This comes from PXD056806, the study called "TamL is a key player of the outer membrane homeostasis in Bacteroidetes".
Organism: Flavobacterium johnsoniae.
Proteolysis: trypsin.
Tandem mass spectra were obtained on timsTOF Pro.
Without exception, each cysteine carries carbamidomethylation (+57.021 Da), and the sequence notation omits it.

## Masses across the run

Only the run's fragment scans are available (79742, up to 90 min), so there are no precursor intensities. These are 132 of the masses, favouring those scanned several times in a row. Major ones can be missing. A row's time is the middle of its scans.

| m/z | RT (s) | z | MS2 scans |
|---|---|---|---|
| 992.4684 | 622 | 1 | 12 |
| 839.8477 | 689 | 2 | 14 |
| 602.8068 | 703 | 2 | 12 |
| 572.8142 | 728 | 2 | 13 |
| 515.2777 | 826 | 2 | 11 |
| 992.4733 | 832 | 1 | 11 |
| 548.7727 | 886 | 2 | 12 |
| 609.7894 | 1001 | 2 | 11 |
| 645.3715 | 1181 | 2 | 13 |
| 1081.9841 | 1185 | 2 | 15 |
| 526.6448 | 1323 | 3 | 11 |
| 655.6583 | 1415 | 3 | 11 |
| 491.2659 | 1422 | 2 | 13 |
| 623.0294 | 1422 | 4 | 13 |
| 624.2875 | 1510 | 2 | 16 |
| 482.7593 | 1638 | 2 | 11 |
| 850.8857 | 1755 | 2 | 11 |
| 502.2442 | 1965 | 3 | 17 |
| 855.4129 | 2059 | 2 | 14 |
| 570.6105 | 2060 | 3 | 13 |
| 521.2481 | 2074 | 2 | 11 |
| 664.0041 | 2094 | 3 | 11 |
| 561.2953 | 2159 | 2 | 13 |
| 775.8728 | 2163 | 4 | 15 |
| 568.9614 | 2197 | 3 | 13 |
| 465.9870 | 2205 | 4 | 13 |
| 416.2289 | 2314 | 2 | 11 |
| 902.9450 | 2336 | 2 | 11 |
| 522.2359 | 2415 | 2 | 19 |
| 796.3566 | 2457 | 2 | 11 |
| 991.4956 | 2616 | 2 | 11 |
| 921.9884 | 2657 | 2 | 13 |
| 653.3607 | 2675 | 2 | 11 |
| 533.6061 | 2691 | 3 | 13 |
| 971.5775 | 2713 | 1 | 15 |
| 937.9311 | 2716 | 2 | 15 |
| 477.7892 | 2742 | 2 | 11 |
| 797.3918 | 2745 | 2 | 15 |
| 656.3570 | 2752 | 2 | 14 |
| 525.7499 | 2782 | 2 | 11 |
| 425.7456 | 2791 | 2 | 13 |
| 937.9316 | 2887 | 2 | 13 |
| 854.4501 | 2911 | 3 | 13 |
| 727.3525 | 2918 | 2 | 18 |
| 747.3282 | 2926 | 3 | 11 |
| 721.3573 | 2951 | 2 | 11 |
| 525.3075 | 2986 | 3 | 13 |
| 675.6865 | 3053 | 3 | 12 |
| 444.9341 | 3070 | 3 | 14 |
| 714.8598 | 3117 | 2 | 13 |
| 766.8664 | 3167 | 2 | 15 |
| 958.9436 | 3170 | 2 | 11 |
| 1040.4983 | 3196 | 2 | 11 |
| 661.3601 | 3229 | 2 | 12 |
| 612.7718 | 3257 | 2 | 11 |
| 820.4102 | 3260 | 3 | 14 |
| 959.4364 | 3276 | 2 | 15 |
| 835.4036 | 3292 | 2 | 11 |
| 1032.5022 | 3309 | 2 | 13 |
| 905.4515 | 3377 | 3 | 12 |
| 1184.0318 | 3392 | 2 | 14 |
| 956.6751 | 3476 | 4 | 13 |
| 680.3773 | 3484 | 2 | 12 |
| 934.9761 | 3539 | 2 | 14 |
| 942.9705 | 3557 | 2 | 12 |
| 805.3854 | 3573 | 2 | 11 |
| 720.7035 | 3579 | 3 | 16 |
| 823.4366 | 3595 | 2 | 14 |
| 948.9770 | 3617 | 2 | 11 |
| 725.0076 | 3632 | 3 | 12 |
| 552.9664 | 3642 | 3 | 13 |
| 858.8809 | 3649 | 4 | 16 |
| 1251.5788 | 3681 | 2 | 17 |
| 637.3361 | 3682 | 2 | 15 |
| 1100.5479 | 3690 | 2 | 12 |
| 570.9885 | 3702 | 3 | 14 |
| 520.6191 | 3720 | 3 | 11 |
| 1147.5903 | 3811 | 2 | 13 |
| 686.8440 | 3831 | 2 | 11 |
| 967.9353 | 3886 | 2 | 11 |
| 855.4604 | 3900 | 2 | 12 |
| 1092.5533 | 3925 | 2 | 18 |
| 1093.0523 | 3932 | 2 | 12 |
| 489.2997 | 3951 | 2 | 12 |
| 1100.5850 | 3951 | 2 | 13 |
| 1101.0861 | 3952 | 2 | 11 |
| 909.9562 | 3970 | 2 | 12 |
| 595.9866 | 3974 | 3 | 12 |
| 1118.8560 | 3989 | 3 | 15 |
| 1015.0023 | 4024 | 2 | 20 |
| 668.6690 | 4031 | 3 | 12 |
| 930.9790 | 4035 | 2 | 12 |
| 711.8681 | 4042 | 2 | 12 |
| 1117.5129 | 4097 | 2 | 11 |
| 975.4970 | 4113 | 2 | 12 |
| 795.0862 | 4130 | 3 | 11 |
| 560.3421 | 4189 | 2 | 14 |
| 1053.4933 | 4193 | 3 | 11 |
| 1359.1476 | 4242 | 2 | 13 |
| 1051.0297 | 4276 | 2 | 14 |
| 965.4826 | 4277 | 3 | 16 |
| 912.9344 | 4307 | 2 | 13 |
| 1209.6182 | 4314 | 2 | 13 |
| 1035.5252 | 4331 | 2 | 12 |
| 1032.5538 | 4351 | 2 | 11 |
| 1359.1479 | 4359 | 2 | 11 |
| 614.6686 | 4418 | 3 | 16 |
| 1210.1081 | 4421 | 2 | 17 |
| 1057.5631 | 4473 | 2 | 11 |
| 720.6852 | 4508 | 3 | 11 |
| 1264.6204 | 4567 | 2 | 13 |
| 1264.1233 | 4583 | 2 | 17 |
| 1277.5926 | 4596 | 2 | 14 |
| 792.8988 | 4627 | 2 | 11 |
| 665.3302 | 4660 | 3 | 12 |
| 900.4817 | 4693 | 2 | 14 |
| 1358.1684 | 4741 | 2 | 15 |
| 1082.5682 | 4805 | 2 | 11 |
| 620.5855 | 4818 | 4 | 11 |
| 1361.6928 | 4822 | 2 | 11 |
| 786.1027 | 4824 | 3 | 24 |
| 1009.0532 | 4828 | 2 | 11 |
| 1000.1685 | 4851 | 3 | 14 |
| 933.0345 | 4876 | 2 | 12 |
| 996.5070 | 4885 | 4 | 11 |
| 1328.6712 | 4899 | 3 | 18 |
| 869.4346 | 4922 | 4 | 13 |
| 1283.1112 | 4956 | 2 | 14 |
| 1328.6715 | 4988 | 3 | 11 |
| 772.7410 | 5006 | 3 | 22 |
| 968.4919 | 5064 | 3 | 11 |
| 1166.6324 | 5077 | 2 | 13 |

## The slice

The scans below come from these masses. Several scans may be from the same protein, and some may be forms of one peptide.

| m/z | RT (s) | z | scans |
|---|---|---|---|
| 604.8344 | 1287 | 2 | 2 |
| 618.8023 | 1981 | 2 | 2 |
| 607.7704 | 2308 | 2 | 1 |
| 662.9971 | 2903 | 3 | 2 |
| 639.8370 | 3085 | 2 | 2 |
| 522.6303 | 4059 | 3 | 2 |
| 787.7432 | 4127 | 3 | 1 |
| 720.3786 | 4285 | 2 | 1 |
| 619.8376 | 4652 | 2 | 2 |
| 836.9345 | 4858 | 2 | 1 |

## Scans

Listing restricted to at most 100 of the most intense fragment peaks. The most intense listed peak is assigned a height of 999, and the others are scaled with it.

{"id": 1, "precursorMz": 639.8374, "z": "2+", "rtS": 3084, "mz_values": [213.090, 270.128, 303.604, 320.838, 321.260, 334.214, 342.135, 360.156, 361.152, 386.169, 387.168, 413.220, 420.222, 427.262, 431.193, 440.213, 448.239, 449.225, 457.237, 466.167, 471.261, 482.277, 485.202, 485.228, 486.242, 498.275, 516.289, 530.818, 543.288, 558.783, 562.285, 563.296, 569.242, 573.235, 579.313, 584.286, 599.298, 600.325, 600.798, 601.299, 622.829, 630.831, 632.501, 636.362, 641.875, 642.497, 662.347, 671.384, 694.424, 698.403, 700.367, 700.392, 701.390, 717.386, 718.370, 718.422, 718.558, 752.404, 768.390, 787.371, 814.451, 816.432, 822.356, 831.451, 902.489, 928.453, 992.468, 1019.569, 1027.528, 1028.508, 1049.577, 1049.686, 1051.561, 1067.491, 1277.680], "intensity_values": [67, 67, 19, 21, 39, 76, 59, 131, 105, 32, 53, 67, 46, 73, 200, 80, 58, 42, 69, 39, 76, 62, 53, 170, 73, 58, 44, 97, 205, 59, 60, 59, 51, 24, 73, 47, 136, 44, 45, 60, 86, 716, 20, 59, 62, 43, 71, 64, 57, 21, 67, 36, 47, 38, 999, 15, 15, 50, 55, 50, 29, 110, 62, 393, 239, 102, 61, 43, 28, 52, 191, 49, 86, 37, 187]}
Peak annotations:
* 448.239 = y(4)
* 562.285 = y(5) +N
* 718.370 = y(7) +GV
* 902.489 = y(9) +AL
* 1049.577 = y(10) +F
* 717.386 = b(7)
* 831.451 = b(8) +N
* 516.289 = y(10)-H2O²⁺
* 213.090 = b(2)-NH3
* 360.156 = b(3)-NH3
* 431.193 = b(4)-NH3
* 543.288 = b(5)-H2O
* 600.325 = b(6)-H2O
* 601.299 = b(6)-NH3
* 700.367 = b(7)-NH3
* 928.453 = b(9)-H2O
* 1027.528 = b(10)-H2O
* 1028.508 = b(10)-NH3
* 630.831 = precursor-H2O²⁺
* 386.169 = internal GVND
Possible sequences:
1. QTFALGVNDVSK (0.90)

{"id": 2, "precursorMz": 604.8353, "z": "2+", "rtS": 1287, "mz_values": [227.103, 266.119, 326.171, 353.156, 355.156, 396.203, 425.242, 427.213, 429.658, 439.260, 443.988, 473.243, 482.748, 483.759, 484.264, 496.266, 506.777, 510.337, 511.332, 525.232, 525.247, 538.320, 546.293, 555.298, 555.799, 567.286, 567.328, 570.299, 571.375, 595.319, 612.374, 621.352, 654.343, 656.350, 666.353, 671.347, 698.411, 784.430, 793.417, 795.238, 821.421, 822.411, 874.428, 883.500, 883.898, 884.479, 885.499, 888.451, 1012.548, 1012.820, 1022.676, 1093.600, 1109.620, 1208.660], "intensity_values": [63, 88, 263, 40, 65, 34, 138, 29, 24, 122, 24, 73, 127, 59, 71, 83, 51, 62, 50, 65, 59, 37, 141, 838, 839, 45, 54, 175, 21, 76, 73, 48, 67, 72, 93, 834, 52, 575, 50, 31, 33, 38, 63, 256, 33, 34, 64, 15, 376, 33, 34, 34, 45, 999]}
Peak annotations:
* 570.299 = y(6)
* 671.347 = y(7) +T
* 784.430 = y(8) +L
* 883.500 = y(9) +V
* 1012.548 = y(10) +E
* 506.777 = y(10)²⁺
* 555.298 = y(11)²⁺ +P
* 326.171 = b(3) +VPE
* 425.242 = b(4) +V
* 538.320 = b(5) +L
* 496.266 = b(10)²⁺
* 546.293 = y(11)-H2O²⁺
* 621.352 = b(6)-H2O
* 1208.660 = precursor
* 227.103 = internal PE
* 353.156 = internal SGHA
* 555.799 = y(11)²⁺ iso1
Possible sequences:
1. VPEVLTSGHAAK (0.99)

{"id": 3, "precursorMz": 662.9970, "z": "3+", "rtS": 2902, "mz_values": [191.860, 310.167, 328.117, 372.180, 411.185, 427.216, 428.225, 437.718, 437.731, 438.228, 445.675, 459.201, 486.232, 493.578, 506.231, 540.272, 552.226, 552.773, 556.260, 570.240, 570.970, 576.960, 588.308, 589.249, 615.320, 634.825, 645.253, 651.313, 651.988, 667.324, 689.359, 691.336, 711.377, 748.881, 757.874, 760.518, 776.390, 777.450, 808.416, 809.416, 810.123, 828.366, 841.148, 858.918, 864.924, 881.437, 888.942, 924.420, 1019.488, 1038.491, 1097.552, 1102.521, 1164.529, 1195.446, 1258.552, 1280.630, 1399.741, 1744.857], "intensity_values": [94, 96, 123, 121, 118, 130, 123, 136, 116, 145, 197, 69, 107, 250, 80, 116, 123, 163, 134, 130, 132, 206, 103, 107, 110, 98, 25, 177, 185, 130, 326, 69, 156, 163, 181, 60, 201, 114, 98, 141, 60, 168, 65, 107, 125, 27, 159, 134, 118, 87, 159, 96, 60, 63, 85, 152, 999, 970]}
Peak annotations:
* 588.308 = y(5)
* 689.359 = y(6) +T
* 776.390 = y(7) +S
* 615.320 = y(11)²⁺
* 1399.741 = y(13) +LG
* 808.416 = y(15)²⁺ +TD
* 1744.857 = y(16) +E
* 372.180 = b(3) +EIE
* 428.225 = y(8)-H2O²⁺
* 634.825 = y(12)-H2O²⁺
* 748.881 = y(14)-H2O²⁺
* 570.240 = b(5)-H2O
* 1280.630 = b(12)-H2O
* 691.336 = b(13)-H2O²⁺
Possible sequences:
1. EIETDLGKPMPSTGNLER (0.90)

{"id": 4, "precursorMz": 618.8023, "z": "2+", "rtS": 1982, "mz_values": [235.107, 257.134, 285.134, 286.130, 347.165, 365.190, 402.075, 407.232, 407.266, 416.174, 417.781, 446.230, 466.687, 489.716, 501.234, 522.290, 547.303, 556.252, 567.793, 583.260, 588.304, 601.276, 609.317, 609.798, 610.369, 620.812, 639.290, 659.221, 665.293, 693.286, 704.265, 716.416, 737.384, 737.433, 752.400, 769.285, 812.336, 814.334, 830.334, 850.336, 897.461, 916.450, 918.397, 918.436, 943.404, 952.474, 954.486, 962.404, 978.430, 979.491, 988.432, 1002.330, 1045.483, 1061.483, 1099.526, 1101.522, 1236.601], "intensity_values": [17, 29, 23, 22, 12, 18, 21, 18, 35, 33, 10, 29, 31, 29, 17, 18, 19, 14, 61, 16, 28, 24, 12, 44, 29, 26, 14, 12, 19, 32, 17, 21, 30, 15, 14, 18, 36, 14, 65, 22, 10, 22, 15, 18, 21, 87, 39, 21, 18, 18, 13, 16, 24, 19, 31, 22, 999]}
Peak annotations:
* 407.266 = y(3) +FLK
* 522.290 = y(4) +D
* 737.384 = y(6) +TN
* 952.474 = y(8) +SQ
* 1099.526 = y(9) +F
* 285.134 = b(2) +HF
* 601.276 = b(5) +SQT
* 830.334 = b(7) +ND
* 583.260 = b(5)-H2O
* 812.336 = b(7)-H2O
* 609.798 = precursor-H2O²⁺
* 1236.601 = precursor
Possible sequences:
1. HFSQTNDFLK (0.99)

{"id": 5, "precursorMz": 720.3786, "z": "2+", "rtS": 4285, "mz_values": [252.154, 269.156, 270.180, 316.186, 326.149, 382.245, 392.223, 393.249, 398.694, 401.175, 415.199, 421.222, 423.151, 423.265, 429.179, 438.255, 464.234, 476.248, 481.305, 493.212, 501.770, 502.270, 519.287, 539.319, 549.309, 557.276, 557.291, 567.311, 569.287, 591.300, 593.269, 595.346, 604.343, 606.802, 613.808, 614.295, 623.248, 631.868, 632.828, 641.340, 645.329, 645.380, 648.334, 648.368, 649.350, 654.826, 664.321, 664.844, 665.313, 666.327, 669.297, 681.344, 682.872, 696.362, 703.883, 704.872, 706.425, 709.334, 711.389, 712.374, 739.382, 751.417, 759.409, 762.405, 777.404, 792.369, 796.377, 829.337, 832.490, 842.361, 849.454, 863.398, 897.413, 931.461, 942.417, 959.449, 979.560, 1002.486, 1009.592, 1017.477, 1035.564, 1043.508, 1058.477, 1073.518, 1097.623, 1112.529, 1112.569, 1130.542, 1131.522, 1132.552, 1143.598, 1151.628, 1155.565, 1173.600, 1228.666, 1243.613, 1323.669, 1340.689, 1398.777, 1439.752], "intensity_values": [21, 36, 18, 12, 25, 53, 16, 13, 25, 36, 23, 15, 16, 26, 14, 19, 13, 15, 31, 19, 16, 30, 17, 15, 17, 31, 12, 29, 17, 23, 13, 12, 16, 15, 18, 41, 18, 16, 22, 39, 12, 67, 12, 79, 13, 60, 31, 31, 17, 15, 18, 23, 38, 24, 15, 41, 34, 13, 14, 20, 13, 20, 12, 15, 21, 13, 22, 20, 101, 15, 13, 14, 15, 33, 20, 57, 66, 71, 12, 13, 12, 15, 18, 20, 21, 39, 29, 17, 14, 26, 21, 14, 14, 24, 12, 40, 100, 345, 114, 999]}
Peak annotations:
* 269.156 = y(2) +HL
* 382.245 = y(3) +L
* 481.305 = y(4) +V
* 759.409 = y(6) +DY
* 1002.486 = y(8) +EN
* 1130.542 = y(9) +Q
* 1243.613 = y(10) +I
* 1340.689 = y(11) +P
* 567.311 = b(5)
* 681.344 = b(6) +N
* 796.377 = b(7) +D
* 959.449 = b(8) +Y
* 654.826 = b(11)²⁺ +VLH
* 1112.529 = y(9)-H2O
* 613.808 = y(10)-NH3²⁺
* 1323.669 = y(11)-NH3
* 549.309 = b(5)-H2O
* 664.321 = b(6)-NH3
* 942.417 = b(8)-NH3
* 539.319 = a(5)
* 1439.752 = precursor
Possible sequences:
1. VPIQENDYVLHL (0.99)

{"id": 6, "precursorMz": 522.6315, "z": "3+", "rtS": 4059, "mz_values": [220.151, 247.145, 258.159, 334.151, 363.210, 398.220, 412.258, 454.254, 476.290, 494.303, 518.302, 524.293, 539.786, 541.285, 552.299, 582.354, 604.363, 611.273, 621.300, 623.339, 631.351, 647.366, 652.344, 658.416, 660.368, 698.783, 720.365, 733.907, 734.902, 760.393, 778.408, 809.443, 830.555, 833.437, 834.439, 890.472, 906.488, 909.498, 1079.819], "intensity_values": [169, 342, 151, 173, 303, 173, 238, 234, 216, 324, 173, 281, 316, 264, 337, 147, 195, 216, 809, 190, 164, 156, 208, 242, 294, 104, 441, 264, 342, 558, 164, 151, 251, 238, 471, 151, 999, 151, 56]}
Peak annotations:
* 552.299 = y(4)
* 623.339 = y(5) +A
* 809.443 = y(7) +SV
* 906.488 = y(8) +P
* 660.368 = y(11)²⁺ +WVK
* 733.907 = y(12)²⁺ +F
* 247.145 = b(2) +VF
* 412.258 = internal VKPS
Possible sequences:
1. VFWVKPSVAYLEK (0.99)

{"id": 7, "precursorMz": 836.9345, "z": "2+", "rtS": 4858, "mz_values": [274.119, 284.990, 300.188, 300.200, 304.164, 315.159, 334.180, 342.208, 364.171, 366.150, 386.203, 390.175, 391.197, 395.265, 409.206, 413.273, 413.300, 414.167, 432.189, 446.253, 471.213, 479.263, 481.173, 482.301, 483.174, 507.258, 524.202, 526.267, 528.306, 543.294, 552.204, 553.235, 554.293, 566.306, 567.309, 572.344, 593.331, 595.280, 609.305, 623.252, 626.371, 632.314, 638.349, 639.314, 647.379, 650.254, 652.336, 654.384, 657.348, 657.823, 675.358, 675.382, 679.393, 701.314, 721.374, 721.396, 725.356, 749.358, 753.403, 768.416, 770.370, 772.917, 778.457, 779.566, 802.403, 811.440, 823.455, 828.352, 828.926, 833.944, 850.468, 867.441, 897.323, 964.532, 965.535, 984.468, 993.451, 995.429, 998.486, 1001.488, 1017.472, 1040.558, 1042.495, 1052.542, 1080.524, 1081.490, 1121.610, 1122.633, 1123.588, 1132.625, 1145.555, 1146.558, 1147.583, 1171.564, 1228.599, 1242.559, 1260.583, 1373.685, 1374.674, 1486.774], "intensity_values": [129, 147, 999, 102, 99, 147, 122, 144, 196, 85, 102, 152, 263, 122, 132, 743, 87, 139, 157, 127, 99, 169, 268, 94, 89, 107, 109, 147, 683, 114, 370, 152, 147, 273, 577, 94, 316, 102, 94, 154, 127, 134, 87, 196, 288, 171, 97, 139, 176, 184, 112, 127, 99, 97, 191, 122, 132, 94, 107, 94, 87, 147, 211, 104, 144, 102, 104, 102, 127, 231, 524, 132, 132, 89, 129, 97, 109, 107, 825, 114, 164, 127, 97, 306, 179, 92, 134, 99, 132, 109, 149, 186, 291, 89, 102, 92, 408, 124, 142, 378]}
Peak annotations:
* 446.253 = y(4)
* 593.331 = y(5) +F
* 721.396 = y(6) +Q
* 998.486 = y(8) +YN
* 1145.555 = y(9) +F
* 1260.583 = y(10) +D
* 1373.685 = y(11) +L
* 1486.774 = y(12) +I
* 300.188 = b(3) +SVI
* 413.273 = b(4) +L
* 528.306 = b(5) +D
* 675.382 = b(6) +F
* 1080.524 = b(9) +YNQ
* 315.159 = y(3)-H2O
* 409.206 = y(7)-H2O²⁺
* 1242.559 = y(10)-H2O
* 395.265 = b(4)-H2O
* 657.348 = b(6)-H2O
* 1052.542 = a(9)
* 390.175 = internal NQF
* 553.235 = internal FYNQ
* 1146.558 = y(9) iso1
Possible sequences:
1. SVILDFYNQFLEGK (0.99)
Probable second peptide in the scan: FGVSFGLIPLSSVGYK [z=2] - b(3) 304.164, b(4) 391.197, b(6) 595.280, y(8) 850.468

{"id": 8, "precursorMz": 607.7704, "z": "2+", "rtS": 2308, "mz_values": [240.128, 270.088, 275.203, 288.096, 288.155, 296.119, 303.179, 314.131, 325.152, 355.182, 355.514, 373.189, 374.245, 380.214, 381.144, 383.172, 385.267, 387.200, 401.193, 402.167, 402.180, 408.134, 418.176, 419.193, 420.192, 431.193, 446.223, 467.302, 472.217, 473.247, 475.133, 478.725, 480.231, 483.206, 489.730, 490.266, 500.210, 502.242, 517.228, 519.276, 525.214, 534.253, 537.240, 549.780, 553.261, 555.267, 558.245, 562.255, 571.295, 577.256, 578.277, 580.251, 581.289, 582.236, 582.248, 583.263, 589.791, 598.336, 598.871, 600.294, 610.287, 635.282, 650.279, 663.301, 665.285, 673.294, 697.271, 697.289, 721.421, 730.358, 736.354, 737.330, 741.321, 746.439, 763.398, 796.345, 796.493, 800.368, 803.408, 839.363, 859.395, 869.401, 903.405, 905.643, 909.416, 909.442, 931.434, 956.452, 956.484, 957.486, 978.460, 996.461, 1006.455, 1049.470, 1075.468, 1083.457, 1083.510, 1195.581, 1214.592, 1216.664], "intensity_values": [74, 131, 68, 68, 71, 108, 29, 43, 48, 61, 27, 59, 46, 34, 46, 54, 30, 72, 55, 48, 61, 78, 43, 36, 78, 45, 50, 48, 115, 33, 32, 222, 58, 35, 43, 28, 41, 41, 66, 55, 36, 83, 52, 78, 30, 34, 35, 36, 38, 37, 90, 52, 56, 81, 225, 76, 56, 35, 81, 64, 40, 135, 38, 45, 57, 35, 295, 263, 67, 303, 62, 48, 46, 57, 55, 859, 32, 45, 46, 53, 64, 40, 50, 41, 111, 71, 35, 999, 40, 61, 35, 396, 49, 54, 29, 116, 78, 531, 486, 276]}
Peak annotations:
* 582.248 = y(4)
* 697.271 = y(5) +D
* 909.442 = y(7) +IV
* 996.461 = y(8) +S
* 1083.510 = y(9) +S
* 419.193 = b(4)
* 796.345 = b(7) +VDY
* 402.167 = y(3)-NH3
* 978.460 = y(8)-H2O
* 489.730 = y(8)-H2O²⁺
* 288.096 = b(3)-H2O
* 401.193 = b(4)-H2O
* 288.155 = internal SSI
Possible sequences:
1. MSSIVDYEDR (0.99)

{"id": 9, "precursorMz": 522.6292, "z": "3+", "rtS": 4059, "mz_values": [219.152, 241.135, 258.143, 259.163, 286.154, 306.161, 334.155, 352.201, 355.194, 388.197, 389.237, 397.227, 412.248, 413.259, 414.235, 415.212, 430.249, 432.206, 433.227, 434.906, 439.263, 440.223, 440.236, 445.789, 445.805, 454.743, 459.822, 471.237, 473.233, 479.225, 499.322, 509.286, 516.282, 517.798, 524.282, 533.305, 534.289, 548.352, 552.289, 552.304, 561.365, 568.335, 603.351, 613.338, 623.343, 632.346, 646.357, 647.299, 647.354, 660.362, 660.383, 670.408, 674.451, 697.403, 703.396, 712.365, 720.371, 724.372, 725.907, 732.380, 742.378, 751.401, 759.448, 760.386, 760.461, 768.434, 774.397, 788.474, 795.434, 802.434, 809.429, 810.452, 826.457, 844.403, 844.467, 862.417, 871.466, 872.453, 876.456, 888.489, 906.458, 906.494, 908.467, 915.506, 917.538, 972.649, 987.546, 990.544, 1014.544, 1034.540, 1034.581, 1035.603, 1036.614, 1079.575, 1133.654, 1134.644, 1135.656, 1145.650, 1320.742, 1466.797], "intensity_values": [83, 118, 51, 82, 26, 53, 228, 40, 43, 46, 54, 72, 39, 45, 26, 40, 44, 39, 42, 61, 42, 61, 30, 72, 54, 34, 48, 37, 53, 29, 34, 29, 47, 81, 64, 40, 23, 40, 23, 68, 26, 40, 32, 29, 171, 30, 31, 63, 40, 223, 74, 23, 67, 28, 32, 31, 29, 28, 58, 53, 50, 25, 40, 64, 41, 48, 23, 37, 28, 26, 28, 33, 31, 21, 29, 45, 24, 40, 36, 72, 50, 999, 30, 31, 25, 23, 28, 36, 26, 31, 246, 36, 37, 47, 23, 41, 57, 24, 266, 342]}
Same precursor as scan 6 and at about the same time. The peaks in common include that scan's y(4), y(5), y(7), y(8) and y(11)²⁺.
Peak annotations:
* 389.237 = y(3) +LEK
* 552.304 = y(4) +Y
* 623.343 = y(5) +A
* 809.429 = y(7) +SV
* 906.494 = y(8) +P
* 1034.581 = y(9) +K
* 517.798 = y(9)²⁺
* 1133.654 = y(10) +V
* 660.362 = y(11)²⁺ +W
* 1466.797 = y(12) +F
* 433.227 = b(3) +VFW
* 660.383 = b(5) +VK
* 844.467 = b(7) +PS
* 258.143 = y(2)-H2O
* 534.289 = y(4)-H2O
* 888.489 = y(8)-H2O
* 509.286 = y(9)-NH3²⁺
* 415.212 = b(3)-H2O
* 826.457 = b(7)-H2O
* 219.152 = a(2)
* 286.154 = internal WV
* 306.161 = internal FW-CO
* 334.155 = internal FW
* 355.194 = internal PSVA
Possible sequences:
1. VFWVKPSVAYLEK (0.99)

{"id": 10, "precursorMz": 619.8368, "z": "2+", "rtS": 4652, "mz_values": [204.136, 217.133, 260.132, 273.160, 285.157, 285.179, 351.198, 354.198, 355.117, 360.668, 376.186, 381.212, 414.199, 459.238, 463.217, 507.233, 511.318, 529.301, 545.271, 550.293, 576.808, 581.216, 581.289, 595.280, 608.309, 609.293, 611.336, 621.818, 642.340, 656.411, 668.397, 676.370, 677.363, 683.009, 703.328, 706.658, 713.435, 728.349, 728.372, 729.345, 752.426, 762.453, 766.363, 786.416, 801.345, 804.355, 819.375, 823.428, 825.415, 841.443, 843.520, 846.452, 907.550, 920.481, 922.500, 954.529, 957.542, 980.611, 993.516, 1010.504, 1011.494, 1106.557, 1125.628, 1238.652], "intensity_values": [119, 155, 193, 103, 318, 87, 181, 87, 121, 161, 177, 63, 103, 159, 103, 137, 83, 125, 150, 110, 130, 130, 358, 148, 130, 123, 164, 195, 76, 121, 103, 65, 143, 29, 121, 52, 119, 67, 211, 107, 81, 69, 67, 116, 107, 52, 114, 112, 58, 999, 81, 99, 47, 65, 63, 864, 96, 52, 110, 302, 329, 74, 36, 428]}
Peak annotations:
* 381.212 = y(3) +FSK
* 581.289 = y(5) +EA
* 728.372 = y(6) +F
* 841.443 = y(7) +I
* 954.529 = y(8) +I
* 285.157 = b(3) +NGI
* 511.318 = b(5) +II
* 823.428 = y(7)-H2O
* 611.336 = precursor-NH3²⁺
Possible sequences:
1. NGIIIFEAFSK (0.90)

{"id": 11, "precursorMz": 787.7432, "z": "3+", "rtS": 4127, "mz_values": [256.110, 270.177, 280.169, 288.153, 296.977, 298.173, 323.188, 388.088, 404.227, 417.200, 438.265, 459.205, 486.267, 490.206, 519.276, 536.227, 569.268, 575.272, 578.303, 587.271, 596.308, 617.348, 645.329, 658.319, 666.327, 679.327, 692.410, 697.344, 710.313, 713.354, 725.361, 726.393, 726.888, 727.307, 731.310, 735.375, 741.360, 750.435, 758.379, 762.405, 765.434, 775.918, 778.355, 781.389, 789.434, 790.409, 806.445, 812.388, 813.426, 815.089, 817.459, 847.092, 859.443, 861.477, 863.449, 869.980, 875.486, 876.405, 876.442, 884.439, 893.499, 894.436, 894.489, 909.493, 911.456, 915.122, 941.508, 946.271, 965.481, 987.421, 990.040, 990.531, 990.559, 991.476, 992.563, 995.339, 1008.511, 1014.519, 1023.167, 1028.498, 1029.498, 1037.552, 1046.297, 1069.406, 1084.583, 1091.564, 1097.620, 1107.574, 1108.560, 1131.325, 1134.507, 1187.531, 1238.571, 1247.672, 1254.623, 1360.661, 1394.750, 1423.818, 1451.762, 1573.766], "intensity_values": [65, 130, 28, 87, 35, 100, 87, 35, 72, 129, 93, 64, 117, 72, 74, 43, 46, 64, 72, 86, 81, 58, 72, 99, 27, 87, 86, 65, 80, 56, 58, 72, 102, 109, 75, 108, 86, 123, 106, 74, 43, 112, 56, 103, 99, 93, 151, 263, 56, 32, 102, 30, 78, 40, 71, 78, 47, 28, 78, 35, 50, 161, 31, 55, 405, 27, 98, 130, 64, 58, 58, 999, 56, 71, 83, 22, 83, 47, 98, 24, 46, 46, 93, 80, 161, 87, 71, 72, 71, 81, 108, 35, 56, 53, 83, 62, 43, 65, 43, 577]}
Peak annotations:
* 692.410 = y(6)
* 806.445 = y(8) +GG
* 893.499 = y(9) +S
* 990.531 = y(10) +P
* 1254.623 = y(12) +TY
* 587.271 = b(6)
* 741.360 = b(8) +PG
* 812.388 = b(9) +A
* 911.456 = b(10) +V
* 1008.511 = b(11) +P
* 1107.574 = b(12) +V
* 789.434 = y(8)-NH3
* 875.486 = y(9)-H2O
* 876.442 = y(9)-NH3
* 569.268 = b(6)-H2O
* 666.327 = b(7)-H2O
* 894.436 = b(10)-NH3
* 991.476 = b(11)-NH3
* 713.354 = a(8)
* 298.173 = internal PVT
Possible sequences:
1. SAVQNSPGAVPVTYPSGGVAVTFR (0.90)

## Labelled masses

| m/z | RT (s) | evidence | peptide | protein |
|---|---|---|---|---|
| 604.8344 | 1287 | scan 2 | VPEVLTSGHAAK | trmD |
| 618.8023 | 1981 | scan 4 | HFSQTNDFLK | ung |
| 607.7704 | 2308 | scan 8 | MSSIVDYEDR | fabH |
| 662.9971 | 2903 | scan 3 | EIETDLGKPMPSTGNLER | ung |
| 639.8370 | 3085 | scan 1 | QTFALGVNDVSK | Hypothetical lipoprotein (A5FKE0) |
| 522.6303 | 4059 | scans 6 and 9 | VFWVKPSVAYLEK | Glycosyltransferase Family 4 (A0A1M5NYJ2) |
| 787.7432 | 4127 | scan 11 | SAVQNSPGAVPVTYPSGGVAVTFR | Iron complex outermembrane recepter protein (A0A1M5NJI6) |
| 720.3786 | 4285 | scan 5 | VPIQENDYVLHL | Hypothetical lipoprotein (A5FKE0) |
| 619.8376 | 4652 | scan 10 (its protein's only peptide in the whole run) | NGIIIFEAFSK | Methyltransferase (A0A1J7CDG9) (rests on one peptide) |
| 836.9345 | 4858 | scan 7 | SVILDFYNQFLEGK | Glycosyltransferase Family 4 (A0A1M5NYJ2) |

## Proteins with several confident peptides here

- Scans 1 and 5: 2 peptides of Hypothetical lipoprotein (Fjoh_1302, A5FKE0). These scans cover residues 73-84 and 152-163 of its 163 residues.
- Scans 3 and 4: 2 peptides of Uracil-DNA glycosylase (ung, A5FFT1). These scans cover residues 96-113 and 203-212 of its 221 residues.
- Scans 6, 7 and 9: 2 peptides of Glycosyltransferase Family 4 (SAMN05444388_105171, A0A1M5NYJ2). These scans cover residues 120-132 and 389-402 of its 427 residues.